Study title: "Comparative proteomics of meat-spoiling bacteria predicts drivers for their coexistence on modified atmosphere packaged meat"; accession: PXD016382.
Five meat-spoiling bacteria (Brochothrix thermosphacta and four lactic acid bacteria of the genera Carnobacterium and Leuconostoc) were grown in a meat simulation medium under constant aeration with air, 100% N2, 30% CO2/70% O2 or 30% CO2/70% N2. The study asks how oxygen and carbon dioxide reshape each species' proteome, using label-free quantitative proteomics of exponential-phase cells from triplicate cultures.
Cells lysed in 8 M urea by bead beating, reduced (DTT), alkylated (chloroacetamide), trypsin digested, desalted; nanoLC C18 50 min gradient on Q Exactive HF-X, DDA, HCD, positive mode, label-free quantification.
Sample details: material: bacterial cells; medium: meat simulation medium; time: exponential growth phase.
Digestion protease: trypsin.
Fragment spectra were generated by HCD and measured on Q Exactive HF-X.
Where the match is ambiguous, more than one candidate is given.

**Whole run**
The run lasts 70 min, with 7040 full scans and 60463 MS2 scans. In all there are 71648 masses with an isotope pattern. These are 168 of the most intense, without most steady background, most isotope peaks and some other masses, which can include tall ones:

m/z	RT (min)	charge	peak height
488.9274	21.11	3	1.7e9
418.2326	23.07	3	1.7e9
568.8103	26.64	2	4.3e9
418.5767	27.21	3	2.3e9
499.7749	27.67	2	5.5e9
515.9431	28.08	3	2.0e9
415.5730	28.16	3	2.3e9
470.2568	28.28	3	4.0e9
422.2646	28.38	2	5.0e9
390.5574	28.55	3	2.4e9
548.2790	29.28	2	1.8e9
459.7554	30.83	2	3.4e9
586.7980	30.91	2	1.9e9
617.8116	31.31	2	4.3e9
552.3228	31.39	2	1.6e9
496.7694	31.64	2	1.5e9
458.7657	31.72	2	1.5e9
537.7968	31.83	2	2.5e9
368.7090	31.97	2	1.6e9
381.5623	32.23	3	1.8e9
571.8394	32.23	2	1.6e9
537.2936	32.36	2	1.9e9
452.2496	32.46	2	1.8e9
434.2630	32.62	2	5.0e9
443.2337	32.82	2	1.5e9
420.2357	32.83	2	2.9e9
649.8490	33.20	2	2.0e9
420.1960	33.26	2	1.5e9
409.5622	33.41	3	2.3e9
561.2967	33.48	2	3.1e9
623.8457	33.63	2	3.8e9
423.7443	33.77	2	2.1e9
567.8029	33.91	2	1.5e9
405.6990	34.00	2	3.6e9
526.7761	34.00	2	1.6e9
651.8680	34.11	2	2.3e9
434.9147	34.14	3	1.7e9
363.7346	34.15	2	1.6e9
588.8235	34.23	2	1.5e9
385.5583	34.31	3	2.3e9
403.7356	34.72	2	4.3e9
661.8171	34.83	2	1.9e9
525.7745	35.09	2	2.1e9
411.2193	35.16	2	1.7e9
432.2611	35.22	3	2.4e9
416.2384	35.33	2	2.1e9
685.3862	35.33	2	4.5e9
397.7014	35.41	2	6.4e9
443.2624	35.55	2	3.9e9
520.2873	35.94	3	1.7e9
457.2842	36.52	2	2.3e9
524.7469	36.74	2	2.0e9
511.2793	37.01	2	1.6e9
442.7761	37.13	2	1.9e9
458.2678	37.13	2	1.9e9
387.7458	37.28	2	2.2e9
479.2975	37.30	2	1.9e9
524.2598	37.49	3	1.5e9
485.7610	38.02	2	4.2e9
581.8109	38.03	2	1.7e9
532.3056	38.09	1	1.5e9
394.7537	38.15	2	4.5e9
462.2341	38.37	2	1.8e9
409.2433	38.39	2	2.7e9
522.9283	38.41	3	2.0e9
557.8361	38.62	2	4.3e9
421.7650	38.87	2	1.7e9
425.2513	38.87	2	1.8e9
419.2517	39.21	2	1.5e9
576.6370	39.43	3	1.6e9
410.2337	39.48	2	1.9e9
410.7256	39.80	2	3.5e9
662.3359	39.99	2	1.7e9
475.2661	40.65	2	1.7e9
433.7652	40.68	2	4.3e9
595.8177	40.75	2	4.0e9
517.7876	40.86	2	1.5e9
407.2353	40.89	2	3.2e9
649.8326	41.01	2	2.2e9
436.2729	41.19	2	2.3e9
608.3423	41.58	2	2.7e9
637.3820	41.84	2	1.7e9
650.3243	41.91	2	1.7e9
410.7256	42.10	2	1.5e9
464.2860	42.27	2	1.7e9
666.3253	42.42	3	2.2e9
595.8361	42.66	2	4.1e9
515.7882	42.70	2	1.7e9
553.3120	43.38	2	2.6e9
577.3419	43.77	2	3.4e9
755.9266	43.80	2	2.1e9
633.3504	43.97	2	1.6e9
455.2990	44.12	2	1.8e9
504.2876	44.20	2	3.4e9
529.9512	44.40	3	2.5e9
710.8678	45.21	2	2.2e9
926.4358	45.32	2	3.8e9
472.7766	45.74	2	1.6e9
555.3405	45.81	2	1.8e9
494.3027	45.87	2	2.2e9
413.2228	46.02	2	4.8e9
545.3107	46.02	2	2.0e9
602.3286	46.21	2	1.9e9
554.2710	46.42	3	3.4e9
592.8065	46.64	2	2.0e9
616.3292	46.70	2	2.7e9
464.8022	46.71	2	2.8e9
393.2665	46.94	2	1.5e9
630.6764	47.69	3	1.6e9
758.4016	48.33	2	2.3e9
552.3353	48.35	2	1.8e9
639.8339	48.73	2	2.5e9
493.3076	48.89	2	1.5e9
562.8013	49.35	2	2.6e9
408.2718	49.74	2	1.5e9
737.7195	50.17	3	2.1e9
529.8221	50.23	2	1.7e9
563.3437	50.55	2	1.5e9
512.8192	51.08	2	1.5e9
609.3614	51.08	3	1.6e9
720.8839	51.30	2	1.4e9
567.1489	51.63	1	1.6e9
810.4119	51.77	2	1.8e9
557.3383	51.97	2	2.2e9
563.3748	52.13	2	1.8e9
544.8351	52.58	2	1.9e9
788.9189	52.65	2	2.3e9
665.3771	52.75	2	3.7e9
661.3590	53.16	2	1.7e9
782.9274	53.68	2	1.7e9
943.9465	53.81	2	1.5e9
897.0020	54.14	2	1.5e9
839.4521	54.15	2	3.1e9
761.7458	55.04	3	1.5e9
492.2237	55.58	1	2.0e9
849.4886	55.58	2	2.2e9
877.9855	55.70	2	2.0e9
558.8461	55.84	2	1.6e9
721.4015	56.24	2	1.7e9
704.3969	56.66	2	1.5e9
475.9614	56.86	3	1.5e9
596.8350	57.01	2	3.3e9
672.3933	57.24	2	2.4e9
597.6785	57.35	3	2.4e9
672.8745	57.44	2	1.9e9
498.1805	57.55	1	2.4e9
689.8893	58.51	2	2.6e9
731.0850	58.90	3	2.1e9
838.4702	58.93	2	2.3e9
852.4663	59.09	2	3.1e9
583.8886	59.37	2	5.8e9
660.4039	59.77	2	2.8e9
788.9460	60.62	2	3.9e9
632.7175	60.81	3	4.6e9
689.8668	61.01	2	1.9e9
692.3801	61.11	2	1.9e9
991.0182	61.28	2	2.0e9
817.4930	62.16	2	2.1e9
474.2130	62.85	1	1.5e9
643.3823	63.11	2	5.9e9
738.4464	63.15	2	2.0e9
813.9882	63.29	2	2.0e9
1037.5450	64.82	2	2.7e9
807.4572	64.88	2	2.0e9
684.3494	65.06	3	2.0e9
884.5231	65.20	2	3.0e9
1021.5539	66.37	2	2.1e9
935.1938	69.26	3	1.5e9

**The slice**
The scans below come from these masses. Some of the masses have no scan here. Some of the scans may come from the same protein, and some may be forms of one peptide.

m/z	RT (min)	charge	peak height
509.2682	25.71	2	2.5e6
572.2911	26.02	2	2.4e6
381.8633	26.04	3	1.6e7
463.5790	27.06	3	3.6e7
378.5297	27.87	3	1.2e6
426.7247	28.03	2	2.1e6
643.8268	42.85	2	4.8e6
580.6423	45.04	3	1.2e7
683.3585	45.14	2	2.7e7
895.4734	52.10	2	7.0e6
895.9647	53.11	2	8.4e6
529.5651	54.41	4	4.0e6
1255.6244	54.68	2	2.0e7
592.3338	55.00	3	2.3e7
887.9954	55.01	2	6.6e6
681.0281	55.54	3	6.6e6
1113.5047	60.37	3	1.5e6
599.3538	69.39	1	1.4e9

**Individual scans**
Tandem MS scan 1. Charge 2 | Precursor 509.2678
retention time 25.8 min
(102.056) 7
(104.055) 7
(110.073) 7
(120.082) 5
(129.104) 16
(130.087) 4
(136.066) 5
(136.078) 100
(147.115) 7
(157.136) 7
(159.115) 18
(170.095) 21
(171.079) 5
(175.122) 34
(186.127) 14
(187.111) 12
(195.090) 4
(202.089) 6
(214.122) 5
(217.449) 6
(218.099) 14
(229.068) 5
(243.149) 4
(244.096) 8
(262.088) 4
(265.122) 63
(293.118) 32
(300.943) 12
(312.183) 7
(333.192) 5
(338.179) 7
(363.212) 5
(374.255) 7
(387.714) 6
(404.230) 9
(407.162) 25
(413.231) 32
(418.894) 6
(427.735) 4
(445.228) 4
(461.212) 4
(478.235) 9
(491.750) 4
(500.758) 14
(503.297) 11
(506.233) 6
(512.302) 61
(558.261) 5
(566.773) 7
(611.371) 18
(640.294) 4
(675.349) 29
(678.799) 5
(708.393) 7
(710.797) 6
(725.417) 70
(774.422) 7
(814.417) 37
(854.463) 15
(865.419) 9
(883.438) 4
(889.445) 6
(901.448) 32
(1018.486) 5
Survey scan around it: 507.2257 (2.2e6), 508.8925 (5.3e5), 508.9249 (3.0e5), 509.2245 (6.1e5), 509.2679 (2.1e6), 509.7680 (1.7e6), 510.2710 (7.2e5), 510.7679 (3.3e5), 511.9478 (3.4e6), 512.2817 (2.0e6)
Fragment ions: immonium E 102.056 | immonium H 110.073 | immonium Y 136.078 | y1 175.122 | internal NV-CO 186.127 | internal NV 214.122 | internal EN 244.096 | a2 265.122 | b2 293.118 | y2 312.183 | y6 2+ 363.212 | b3 407.162 | y3 413.231 | y7 2+ 427.735 | a4 478.235 | p-NH3 2+ 500.758 | b4 506.233 | y4 512.302 | y5 611.371 | y6-NH3 708.393 | y6 725.417 | y7 854.463
Best hit: YENVVTHR
Confidence in the match: firm, 99%
Competing matches: none close
Source protein: 2-succinyl-5-enolpyruvyl-6-hydroxy-3-cyclohexene-1-carboxylate synthase (menD, A0A1D2LSD9)

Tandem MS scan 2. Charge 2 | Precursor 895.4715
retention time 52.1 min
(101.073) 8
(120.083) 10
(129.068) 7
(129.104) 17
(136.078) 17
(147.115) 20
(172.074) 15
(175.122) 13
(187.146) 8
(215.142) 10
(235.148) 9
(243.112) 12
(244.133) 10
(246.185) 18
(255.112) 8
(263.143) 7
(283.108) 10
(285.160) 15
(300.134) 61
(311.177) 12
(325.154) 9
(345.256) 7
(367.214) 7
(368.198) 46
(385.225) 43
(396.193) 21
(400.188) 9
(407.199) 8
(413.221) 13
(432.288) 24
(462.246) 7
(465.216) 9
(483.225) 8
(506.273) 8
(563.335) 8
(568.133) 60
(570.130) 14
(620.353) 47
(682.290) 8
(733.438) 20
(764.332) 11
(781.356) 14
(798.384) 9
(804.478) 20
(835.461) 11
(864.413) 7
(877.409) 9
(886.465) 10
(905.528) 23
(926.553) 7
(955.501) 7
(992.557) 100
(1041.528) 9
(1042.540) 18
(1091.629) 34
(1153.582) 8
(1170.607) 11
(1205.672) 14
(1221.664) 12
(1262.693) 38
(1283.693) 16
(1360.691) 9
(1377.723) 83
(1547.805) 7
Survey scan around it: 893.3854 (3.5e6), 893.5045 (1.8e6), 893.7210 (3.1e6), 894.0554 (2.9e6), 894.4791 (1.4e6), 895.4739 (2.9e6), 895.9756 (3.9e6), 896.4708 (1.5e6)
Fragment ions: a2 101.073 | b2 129.068 | y1-H2O 129.104 | y1 147.115 | internal NG 172.074 | b3 243.112 | y2 246.185 | b4-NH3 283.108 | internal NGI 285.160 | b4 300.134 | y3 345.256 | a5 385.225 | b5-NH3 396.193 | internal NGID 400.188 | b5 413.221 | y4 432.288 | y5 563.335 | y6 620.353 | b8-NH3 682.290 | y7 733.438 | b9-NH3 781.356 | b9 798.384 | y8 804.478 | p-H2O 2+ 886.465 | y9 905.528 | y10 992.557 | y11 1091.629 | y12 1205.672 | y13 1262.693 | y14-NH3 1360.691 | y14 1377.723
Best hit: GANGIDGNVSTALGMSVVK
Confidence in the match: firm, 99%
Competing matches: none close
Source protein: 2-succinyl-5-enolpyruvyl-6-hydroxy-3-cyclohexene-1-carboxylate synthase (menD, A0A1D2LSD9)

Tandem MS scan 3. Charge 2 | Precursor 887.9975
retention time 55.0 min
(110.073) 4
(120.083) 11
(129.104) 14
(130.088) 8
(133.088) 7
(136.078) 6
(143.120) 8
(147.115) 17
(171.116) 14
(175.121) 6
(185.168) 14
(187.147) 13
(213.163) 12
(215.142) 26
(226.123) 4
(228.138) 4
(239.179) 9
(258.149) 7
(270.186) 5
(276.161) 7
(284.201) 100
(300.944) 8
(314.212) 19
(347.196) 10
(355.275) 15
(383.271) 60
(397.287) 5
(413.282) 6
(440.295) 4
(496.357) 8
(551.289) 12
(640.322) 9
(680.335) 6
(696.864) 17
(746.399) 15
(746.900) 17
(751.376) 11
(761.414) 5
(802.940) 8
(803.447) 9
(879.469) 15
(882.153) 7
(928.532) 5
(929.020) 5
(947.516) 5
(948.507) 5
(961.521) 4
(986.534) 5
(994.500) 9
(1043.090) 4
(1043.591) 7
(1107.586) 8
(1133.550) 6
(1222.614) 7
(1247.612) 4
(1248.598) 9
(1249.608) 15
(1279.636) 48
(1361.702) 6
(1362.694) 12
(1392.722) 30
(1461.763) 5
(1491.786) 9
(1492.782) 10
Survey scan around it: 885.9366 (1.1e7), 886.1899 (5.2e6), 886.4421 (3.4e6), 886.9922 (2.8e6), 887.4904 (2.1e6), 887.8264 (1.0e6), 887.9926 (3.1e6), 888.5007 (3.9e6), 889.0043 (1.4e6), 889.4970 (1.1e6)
Fragment ions: immonium F 120.083 | y1-H2O 129.104 | y1-NH3 130.088 | a2 143.120 | y1 147.115 | b2 171.116 | internal IV-CO 185.168 | internal IV 213.163 | y2-H2O 258.149 | internal VIG 270.186 | y2 276.161 | b3 284.201 | y3 347.196 | a4 355.275 | b4 383.271 | b5 496.357 | y5 551.289 | y12 2+ 640.322 | y6 680.335 | y13 2+ 696.864 | y14 2+ 746.399 | y14 2+ isotope 746.900 | y7 751.376 | y15 2+ 802.940 | y15 2+ isotope 803.447 | y8 879.469 | y9 994.500 | y10 1107.586 | y11 1222.614 | y12 1279.636 | y13 1392.722 | y14 1491.786 | y14 isotope 1492.782
Best hit: GLIVIGDLDKAEGFAEK
Confidence in the match: firm, 99%
Competing matches: none close
Source protein: 2-succinyl-5-enolpyruvyl-6-hydroxy-3-cyclohexene-1-carboxylate synthase (menD, A0A1D2LSD9)

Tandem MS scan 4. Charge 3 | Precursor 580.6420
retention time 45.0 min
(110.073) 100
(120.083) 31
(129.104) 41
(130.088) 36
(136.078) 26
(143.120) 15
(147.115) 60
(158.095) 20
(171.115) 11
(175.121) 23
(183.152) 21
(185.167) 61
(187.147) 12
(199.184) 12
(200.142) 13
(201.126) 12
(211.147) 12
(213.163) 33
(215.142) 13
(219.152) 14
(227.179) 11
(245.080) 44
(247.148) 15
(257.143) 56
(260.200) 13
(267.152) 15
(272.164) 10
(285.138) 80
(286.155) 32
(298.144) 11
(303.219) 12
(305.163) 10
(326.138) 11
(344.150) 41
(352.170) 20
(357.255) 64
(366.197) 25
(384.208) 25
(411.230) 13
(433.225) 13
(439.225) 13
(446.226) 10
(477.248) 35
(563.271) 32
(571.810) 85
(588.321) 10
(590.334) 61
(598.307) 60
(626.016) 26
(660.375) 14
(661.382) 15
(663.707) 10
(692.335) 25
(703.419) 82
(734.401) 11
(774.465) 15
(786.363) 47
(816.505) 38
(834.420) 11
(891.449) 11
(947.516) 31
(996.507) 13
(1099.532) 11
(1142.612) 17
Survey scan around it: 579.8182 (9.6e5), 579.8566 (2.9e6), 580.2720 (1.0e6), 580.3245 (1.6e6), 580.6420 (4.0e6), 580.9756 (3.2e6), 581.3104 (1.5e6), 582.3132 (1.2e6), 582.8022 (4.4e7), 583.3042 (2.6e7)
Fragment ions: immonium H 110.073 | immonium F 120.083 | y1-H2O 129.104 | y1-NH3 130.088 | y1 147.115 | a2 257.143 | y2 260.200 | b2 285.138 | y3 357.255 | b3-H2O 366.197 | b3 384.208 | internal VVDP 411.230 | y10 2+ 571.810 | b5 598.307 | b12 2+ 692.335 | y10 1142.612
Best hit: HFVVDPGSSWRDPIK
Confidence in the match: good, 90%
Competing matches: none close
Source protein: 2-succinyl-5-enolpyruvyl-6-hydroxy-3-cyclohexene-1-carboxylate synthase (menD, A0A1D2LSD9)

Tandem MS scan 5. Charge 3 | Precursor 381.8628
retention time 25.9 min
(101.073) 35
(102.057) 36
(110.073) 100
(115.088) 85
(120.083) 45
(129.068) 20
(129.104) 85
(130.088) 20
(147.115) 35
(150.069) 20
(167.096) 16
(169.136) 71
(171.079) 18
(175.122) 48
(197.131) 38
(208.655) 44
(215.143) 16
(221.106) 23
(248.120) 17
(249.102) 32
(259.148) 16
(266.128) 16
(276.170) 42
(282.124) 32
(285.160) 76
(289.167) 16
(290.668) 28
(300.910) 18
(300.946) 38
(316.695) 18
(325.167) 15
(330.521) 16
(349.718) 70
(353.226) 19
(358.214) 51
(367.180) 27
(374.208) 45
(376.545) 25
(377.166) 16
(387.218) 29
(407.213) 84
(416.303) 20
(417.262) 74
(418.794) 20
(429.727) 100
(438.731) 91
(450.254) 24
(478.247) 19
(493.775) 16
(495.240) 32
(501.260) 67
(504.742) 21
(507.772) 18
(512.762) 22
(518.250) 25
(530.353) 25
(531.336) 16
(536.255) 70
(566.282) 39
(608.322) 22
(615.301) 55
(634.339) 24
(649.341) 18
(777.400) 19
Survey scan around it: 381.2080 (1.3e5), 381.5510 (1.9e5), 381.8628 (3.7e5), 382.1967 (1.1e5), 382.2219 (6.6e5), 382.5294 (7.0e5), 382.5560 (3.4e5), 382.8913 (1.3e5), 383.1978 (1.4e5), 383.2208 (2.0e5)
Fragment ions: immonium Q 101.073 | immonium E 102.057 | immonium H 110.073 | y1 175.122 | b4 2+ 248.120 | y2 276.170 | b3 367.180 | y3 407.213 | b4 495.240 | y8-H2O 2+ 512.762 | y4-H2O 518.250 | y4 536.255 | b5 608.322 | y5 649.341 | y6 777.400
Best hit: TQHQIEMTR
Confidence in the match: firm, 99%
Competing matches: none close
Source protein: 2-succinyl-5-enolpyruvyl-6-hydroxy-3-cyclohexene-1-carboxylate synthase (menD, A0A1D2LSD9)

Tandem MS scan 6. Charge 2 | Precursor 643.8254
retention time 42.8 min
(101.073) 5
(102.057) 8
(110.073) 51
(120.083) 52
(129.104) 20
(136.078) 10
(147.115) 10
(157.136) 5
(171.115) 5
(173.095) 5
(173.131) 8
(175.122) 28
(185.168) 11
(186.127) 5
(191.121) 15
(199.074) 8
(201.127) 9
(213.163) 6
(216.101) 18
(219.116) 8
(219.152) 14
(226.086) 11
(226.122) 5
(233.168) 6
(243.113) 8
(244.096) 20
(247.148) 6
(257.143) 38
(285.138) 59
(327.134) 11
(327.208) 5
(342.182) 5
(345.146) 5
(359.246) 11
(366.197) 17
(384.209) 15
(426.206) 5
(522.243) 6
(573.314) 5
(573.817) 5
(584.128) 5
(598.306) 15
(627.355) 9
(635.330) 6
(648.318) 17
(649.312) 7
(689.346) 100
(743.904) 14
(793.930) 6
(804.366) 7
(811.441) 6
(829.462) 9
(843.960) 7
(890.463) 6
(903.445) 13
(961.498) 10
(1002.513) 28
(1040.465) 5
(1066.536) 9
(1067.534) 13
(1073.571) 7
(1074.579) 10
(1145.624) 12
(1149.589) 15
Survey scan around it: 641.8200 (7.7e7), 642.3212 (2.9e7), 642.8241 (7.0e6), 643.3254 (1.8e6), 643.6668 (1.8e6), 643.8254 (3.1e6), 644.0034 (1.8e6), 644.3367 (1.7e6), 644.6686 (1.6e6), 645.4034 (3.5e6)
Against scan 4, the neutral mass is about 453.27 Da lighter. The peaks in common include that scan's b2, b3 and b5. Shifted by that mass: that scan's y10 to 689.346 (y6 here).
Fragment ions: immonium H 110.073 | immonium F 120.083 | y1 175.122 | internal FV-CO 219.152 | internal FV 247.148 | a2 257.143 | b2 285.138 | b3-H2O 366.197 | b3 384.209 | b5 598.306 | y6 689.346 | y8 903.445 | y9 1002.513 | y10 1149.589
Best hit: HFVVDPGSSWR
Confidence in the match: firm, 99%
Competing matches: none close
Source protein: 2-succinyl-5-enolpyruvyl-6-hydroxy-3-cyclohexene-1-carboxylate synthase (menD, A0A1D2LSD9)
Probable co-eluting peptide: NETVGNAVALANKPNFDR, 3+, precursor 644.01. Ions: b2 244.096 | b3 345.146 | y5 648.318 | y7 890.463 | y8 961.498 | y9 1074.579 | y10 1145.624

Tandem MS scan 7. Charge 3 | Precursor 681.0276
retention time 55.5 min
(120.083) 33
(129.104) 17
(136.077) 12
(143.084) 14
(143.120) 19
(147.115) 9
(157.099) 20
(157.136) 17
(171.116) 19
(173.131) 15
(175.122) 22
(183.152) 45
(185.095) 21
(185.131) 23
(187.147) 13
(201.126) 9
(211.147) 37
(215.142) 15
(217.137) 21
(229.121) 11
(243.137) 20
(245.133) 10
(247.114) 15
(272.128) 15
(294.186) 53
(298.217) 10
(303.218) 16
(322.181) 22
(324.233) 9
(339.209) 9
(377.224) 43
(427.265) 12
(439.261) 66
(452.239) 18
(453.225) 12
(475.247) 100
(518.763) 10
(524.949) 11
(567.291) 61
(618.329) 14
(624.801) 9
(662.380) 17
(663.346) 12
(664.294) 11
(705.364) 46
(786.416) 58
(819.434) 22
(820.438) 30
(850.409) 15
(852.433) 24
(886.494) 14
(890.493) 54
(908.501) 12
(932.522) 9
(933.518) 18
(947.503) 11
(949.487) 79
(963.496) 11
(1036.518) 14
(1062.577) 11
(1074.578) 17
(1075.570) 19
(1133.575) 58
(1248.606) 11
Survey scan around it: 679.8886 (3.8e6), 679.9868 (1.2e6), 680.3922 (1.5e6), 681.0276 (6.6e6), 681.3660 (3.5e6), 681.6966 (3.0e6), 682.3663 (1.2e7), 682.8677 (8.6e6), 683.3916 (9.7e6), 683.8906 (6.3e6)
Fragment ions: immonium F 120.083 | internal PS-CO 157.099 | y1 175.122 | internal PL-CO 183.152 | internal PS 185.095 | internal LD-CO 201.126 | internal PL 211.147 | internal PF-CO 217.137 | internal LD 229.121 | internal PF 245.133 | y2 303.218 | b3-NH3 322.181 | internal PIL 324.233 | b3 339.209 | internal PILD 439.261 | b4-H2O 452.239 | b4-NH3 453.225 | y8 2+ 475.247 | y9 2+ 518.763 | y10 2+ 567.291 | y5 618.329 | y11 2+ 624.801 | b6-H2O 662.380 | y6 705.364 | y14 2+ 786.416 | y7 852.433 | b8-H2O 890.493 | b8 908.501 | y8 949.487 | y9 1036.518 | b10-H2O 1074.578 | b10-NH3 1075.570 | y10 1133.575 | y11 1248.606
Best hit: QPLMPILDPSPFSGEEKR
Confidence in the match: firm, 99%
Competing matches: none close
Source protein: 2-succinyl-5-enolpyruvyl-6-hydroxy-3-cyclohexene-1-carboxylate synthase (menD, A0A1D2LSD9)

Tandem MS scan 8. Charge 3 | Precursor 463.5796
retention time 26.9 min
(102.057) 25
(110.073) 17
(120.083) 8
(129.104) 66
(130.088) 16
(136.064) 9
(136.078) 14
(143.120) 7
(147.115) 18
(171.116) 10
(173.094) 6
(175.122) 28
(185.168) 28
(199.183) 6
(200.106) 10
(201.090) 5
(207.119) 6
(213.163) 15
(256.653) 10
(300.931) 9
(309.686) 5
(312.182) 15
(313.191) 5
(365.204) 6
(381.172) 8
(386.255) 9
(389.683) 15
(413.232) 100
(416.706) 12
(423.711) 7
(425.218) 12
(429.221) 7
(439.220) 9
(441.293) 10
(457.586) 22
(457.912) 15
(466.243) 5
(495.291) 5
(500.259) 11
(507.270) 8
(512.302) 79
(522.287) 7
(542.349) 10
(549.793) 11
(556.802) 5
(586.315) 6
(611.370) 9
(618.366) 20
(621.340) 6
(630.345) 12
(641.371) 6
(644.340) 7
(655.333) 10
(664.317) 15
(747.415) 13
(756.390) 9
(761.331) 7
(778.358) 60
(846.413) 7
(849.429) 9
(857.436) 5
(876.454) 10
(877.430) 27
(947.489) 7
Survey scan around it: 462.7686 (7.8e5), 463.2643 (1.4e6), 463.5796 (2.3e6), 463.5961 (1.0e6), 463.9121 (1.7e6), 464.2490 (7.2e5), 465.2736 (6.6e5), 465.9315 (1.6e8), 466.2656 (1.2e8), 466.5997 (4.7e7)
Compared with scan 1, the neutral mass is about 371.20 Da heavier. The peaks in common include that scan's y1, y2, y3, y4 and y5. Moved by the same mass: scan 1's b2 to 664.317 (b5 here), b3 to 778.358 (b6 here), b4 to 877.430 (b7 here).
Fragment ions: immonium E 102.057 | immonium H 110.073 | immonium Y 136.078 | y1 175.122 | y3 2+ 207.119 | y4 2+ 256.653 | y2 312.182 | internal NVV 313.191 | b6-NH3 2+ 381.172 | b6 2+ 389.683 | y3 413.232 | b7 2+ 439.220 | y8-H2O 2+ 500.259 | y4 512.302 | y5 611.370 | y10 2+ 644.340 | b5 664.317 | b6-NH3 761.331 | b6 778.358 | a7 849.429 | b7 877.430
Best hit: TNRYENVVTHR
Confidence in the match: firm, 99%
Competing matches: none close
Source protein: 2-succinyl-5-enolpyruvyl-6-hydroxy-3-cyclohexene-1-carboxylate synthase (menD, A0A1D2LSD9)
Probable co-eluting peptide: KAQIAEESDRLK, 3+, precursor 463.26. Ions: y1 147.115 | y5 618.366 | b6 641.371 | y6 747.415 | y7 876.454 | y8 947.489

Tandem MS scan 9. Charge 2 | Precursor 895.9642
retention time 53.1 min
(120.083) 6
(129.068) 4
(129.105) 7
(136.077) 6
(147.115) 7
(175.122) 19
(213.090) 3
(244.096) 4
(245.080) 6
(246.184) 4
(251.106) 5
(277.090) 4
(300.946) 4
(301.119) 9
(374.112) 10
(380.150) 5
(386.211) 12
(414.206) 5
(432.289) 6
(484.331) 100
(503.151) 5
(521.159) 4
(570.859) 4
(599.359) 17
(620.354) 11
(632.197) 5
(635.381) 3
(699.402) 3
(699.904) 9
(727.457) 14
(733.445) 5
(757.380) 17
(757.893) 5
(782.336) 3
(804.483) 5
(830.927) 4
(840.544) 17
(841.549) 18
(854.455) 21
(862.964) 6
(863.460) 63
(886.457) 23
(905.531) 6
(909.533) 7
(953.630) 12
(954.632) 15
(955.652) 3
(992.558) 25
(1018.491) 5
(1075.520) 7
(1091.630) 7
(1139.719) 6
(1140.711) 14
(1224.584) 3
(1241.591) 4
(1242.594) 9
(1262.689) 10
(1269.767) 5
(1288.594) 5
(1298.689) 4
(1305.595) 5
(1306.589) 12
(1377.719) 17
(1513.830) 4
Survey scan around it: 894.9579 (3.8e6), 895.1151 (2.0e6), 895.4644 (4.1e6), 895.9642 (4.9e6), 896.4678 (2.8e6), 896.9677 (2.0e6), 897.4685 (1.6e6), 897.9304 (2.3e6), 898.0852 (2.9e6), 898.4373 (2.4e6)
Compared with scan 2, this peptide measures about 0.99 Da heavier. Shared peaks include scan 2's y6, y7, y8, y9, y10, y11, y13 and y14. Moved by the same mass: scan 2's b3 to 244.096, b4 to 301.119, b5 to 414.206.
Fragment ions: b2 129.068 | y1-H2O 129.105 | y1 147.115 | b3 244.096 | y2 246.184 | b4 301.119 | a5 386.211 | b5 414.206 | y4 432.289 | y6 620.354 | y7 733.445 | b9-NH3 782.336 | y8 804.483 | y9 905.531 | y10 992.558 | y11 1091.630 | y13 1262.689 | y14 1377.719
Best hit: GAN[+0.9840]GIDGNVSTALGMSVVK
Confidence in the match: firm, 98%
Competing matches: none close
Source protein: 2-succinyl-5-enolpyruvyl-6-hydroxy-3-cyclohexene-1-carboxylate synthase (menD, A0A1D2LSD9)

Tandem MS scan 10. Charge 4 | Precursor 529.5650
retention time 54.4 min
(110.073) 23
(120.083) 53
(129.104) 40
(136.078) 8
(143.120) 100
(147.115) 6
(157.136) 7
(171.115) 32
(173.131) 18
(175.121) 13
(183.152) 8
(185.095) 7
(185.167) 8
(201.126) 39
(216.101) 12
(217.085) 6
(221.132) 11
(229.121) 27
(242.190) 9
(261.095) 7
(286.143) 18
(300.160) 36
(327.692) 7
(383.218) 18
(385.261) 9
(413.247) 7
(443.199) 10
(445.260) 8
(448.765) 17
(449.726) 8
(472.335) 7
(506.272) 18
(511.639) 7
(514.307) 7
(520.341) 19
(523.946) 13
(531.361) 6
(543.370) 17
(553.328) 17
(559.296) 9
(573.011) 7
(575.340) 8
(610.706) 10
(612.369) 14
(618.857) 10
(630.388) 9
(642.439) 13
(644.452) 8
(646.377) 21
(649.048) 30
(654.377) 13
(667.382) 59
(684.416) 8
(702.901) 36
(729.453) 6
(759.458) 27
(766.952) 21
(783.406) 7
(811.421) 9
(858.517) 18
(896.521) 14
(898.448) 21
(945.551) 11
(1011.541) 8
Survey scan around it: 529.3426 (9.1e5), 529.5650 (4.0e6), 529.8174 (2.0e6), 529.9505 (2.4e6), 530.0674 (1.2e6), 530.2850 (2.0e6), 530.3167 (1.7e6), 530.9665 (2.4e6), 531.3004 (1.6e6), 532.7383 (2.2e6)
Fragment ions: immonium H 110.073 | immonium F 120.083 | a2 143.120 | b2 171.115 | y1 175.121 | internal PS 185.095 | internal DL-CO 201.126 | internal DL 229.121 | internal LK 242.190 | b3 286.143 | internal DLA 300.160 | y3 385.261 | internal DLAL 413.247 | y12 3+ 445.260 | y7 2+ 448.765 | y14 3+ 511.639 | y16 3+ 573.011 | y10 2+ 575.340 | y17 3+ 610.706 | y11 2+ 618.857 | y5 646.377 | y18 3+ 649.048 | y12 2+ 667.382 | y13 2+ 702.901 | y6 759.458 | y14 2+ 766.952 | y7 896.521
Best hit: AVDLALKAPSGPVHLNFPLR
Confidence in the match: firm, 99%
Competing matches: none close
Source protein: 2-succinyl-5-enolpyruvyl-6-hydroxy-3-cyclohexene-1-carboxylate synthase (menD, A0A1D2LSD9)

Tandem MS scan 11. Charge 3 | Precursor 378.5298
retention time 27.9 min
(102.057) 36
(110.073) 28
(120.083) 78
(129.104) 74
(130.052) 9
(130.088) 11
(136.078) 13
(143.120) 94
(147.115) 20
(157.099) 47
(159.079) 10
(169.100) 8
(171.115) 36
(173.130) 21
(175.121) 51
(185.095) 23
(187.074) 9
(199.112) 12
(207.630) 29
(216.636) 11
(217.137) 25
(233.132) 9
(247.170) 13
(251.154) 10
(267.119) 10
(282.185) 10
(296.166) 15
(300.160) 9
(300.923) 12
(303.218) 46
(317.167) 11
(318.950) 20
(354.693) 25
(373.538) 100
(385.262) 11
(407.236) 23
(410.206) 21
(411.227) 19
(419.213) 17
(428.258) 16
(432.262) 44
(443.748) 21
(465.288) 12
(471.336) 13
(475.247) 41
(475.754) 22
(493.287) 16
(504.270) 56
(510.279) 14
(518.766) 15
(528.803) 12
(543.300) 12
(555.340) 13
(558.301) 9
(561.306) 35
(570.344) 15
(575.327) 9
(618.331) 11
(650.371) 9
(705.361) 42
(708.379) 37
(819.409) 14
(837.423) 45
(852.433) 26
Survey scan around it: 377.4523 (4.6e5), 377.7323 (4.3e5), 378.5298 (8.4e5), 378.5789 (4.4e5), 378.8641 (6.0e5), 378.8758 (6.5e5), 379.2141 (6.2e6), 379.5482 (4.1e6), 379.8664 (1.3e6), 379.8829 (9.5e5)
Relative to scan 7, the neutral mass is about 907.49 Da lighter. The peaks in common include scan 7's y1, y2, y5, y6, y7, y8 2+ and y9 2+.
Fragment ions: immonium E 102.057 | immonium F 120.083 | a2 157.099 | y1 175.121 | b2 185.095 | y3-H2O 2+ 207.630 | y3 2+ 216.636 | y2 303.218 | y8 3+ 317.167 | y3 432.262 | y8 2+ 475.247 | y9 2+ 518.766 | y4-H2O 543.300 | y4 561.306 | y5 618.331 | y6 705.361 | y7 852.433
Best hit: PSPFSGEEKR
Confidence in the match: firm, 99%
Competing matches: none close
Source protein: 2-succinyl-5-enolpyruvyl-6-hydroxy-3-cyclohexene-1-carboxylate synthase (menD, A0A1D2LSD9)

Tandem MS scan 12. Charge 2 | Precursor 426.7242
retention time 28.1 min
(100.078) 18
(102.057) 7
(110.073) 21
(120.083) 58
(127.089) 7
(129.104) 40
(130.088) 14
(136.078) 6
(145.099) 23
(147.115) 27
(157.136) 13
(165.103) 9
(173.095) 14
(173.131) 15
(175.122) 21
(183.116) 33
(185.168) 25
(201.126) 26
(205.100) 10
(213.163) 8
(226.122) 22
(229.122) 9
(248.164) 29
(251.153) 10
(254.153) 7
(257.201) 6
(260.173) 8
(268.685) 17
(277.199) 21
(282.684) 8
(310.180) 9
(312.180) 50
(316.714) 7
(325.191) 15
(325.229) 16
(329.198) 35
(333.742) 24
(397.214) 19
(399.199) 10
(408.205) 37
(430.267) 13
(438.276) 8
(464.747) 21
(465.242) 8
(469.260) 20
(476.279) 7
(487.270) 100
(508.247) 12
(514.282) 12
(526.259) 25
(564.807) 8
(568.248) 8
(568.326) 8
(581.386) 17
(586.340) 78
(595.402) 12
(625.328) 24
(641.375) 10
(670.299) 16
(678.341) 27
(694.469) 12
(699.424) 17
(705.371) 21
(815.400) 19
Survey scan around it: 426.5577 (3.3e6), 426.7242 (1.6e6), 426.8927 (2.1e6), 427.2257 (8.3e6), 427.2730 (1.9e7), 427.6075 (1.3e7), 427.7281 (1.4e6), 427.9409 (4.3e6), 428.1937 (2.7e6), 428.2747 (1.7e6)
Fragment ions: immonium F 120.083 | y1-NH3 130.088 | y1 147.115 | b2 205.100 | y4 430.267 | y7 705.371
Best hit: FGAM[+15.9949]PVSK
Confidence in the match: good, 90%
Competing matches: none close
Source protein: 2-succinyl-5-enolpyruvyl-6-hydroxy-3-cyclohexene-1-carboxylate synthase (menD, A0A1D2LSD9)

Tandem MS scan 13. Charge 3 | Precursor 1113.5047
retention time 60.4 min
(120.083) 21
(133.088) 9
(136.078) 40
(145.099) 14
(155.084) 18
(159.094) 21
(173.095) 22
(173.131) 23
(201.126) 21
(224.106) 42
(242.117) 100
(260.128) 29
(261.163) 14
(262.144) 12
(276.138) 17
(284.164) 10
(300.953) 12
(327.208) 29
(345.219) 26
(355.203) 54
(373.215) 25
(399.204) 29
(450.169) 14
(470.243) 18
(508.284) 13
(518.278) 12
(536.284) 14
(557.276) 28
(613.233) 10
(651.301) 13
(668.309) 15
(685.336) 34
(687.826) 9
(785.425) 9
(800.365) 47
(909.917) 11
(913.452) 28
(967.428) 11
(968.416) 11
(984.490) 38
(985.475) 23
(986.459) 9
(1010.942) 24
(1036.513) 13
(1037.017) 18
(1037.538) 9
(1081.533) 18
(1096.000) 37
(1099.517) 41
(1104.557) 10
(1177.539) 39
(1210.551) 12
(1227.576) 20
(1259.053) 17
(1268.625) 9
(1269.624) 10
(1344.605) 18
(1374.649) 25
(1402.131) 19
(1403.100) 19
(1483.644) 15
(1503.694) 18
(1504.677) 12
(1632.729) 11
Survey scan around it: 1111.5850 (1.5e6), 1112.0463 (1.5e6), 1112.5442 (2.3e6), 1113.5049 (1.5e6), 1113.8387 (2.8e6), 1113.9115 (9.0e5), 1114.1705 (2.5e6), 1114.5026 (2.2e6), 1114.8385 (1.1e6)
Fragment ions: immonium F 120.083 | immonium Y 136.078 | a2 145.099 | b2-H2O 155.084 | immonium W 159.094 | b2 173.095 | internal SL-CO 173.131 | internal SL 201.126 | b3-H2O 242.117 | b3 260.128 | y2 262.144 | internal FQ 276.138 | a4 345.219 | b4-H2O 355.203 | b4 373.215 | y3 399.204 | internal YDGN 450.169 | y4 470.243 | a5 508.284 | b5 536.284 | y5 557.276 | y6-NH3 668.309 | y6 685.336 | y12 2+ 687.826 | y7 800.365 | y15 2+ 909.917 | y8 913.452 | y16 2+ 967.428 | b9-NH3 968.416 | y9 984.490 | y17 2+ 1010.942 | y19 2+ 1096.000 | y10 1099.517 | y20 2+ 1177.539 | y11-NH3 1210.551 | y11 1227.576 | y21 2+ 1259.053 | y23 2+ 1344.605 | y12 1374.649 | y25 2+ 1483.644 | y13 1503.694 | y14 1632.729
Best hit: ATSLYDGNYYGISDWEEFQDALDQSAHDK
Confidence in the match: firm, 99%
Competing matches: none close
Source protein: 2-succinyl-5-enolpyruvyl-6-hydroxy-3-cyclohexene-1-carboxylate synthase (menD, A0A1D2LSD9)

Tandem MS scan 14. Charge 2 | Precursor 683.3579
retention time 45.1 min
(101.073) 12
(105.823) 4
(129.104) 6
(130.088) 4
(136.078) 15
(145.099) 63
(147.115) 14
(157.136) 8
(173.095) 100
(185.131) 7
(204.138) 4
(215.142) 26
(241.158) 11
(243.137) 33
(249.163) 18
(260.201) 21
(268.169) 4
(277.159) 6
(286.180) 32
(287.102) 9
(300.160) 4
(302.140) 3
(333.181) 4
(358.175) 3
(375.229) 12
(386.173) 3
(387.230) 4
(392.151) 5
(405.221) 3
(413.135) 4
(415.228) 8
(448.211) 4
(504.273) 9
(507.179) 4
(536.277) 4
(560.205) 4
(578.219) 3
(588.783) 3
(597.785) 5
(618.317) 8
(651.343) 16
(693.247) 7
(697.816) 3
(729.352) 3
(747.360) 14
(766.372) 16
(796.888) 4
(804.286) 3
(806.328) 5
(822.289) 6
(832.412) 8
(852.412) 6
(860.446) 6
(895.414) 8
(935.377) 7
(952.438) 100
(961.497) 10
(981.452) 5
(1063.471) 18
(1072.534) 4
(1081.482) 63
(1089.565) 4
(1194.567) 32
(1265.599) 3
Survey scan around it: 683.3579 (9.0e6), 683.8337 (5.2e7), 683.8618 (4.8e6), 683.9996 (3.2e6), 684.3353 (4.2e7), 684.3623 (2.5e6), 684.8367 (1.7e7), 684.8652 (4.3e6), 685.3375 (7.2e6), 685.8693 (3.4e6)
Fragment ions: immonium Q 101.073 | y1-H2O 129.104 | y1-NH3 130.088 | immonium Y 136.078 | y1 147.115 | y2 204.138 | a2 249.163 | b2 277.159 | y3 333.181 | b3 405.221 | y4 448.211 | y10-H2O 2+ 536.277 | y6 618.317 | y7-H2O 729.352 | y7 747.360 | y8 860.446 | y9 961.497 | y10-NH3 1072.534 | y10 1089.565
Best hit: YLQTIEGLDEGK
Confidence in the match: good, 90%
Competing matches: none close
Source protein: 2-succinyl-5-enolpyruvyl-6-hydroxy-3-cyclohexene-1-carboxylate synthase (menD, A0A1D2LSD9)
Probable co-eluting peptide: TALEGEDFEDIK, 2+, precursor 683.83. Ions: b2 173.095 | y2 260.201 | b3 286.180 | y3 375.229 | b4 415.228 | y4 504.273 | y5 651.343 | y6 766.372 | y7 895.414 | y8 952.438 | y9 1081.482 | y10 1194.567 | y11 1265.599

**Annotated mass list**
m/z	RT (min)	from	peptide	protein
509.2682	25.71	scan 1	YENVVTHR	menD
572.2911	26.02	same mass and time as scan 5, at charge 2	TQHQIEMTR	menD
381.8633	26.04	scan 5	TQHQIEMTR	menD
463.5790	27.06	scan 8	TNRYENVVTHR	menD
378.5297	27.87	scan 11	PSPFSGEEKR	menD
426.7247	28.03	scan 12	FGAM[+15.9949]PVSK	menD
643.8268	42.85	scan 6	HFVVDPGSSWR	menD
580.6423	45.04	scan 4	HFVVDPGSSWRDPIK	menD
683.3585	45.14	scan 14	YLQTIEGLDEGK	menD
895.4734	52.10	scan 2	GANGIDGNVSTALGMSVVK	menD
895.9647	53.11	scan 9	GAN[+0.9840]GIDGNVSTALGMSVVK	menD
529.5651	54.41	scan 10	AVDLALKAPSGPVHLNFPLR	menD
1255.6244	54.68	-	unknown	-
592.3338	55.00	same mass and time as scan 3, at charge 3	GLIVIGDLDKAEGFAEK	menD
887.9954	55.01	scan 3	GLIVIGDLDKAEGFAEK	menD
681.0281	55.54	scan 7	QPLMPILDPSPFSGEEKR	menD
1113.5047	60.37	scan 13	ATSLYDGNYYGISDWEEFQDALDQSAHDK	menD
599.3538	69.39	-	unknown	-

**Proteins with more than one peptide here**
- Scans 1, 2, 3, 4, 5, 6, 7, 8, 9, 10, 11, 12, 13 and 14: 13 peptides of 2-succinyl-5-enolpyruvyl-6-hydroxy-3-cyclohexene-1-carboxylate synthase (menD, A0A1D2LSD9). These scans cover residues 2-10, 157-194, 223-239, 294-301, 315-329, 377-388, 432-450, 519-547 and 556-566 of its 581 residues.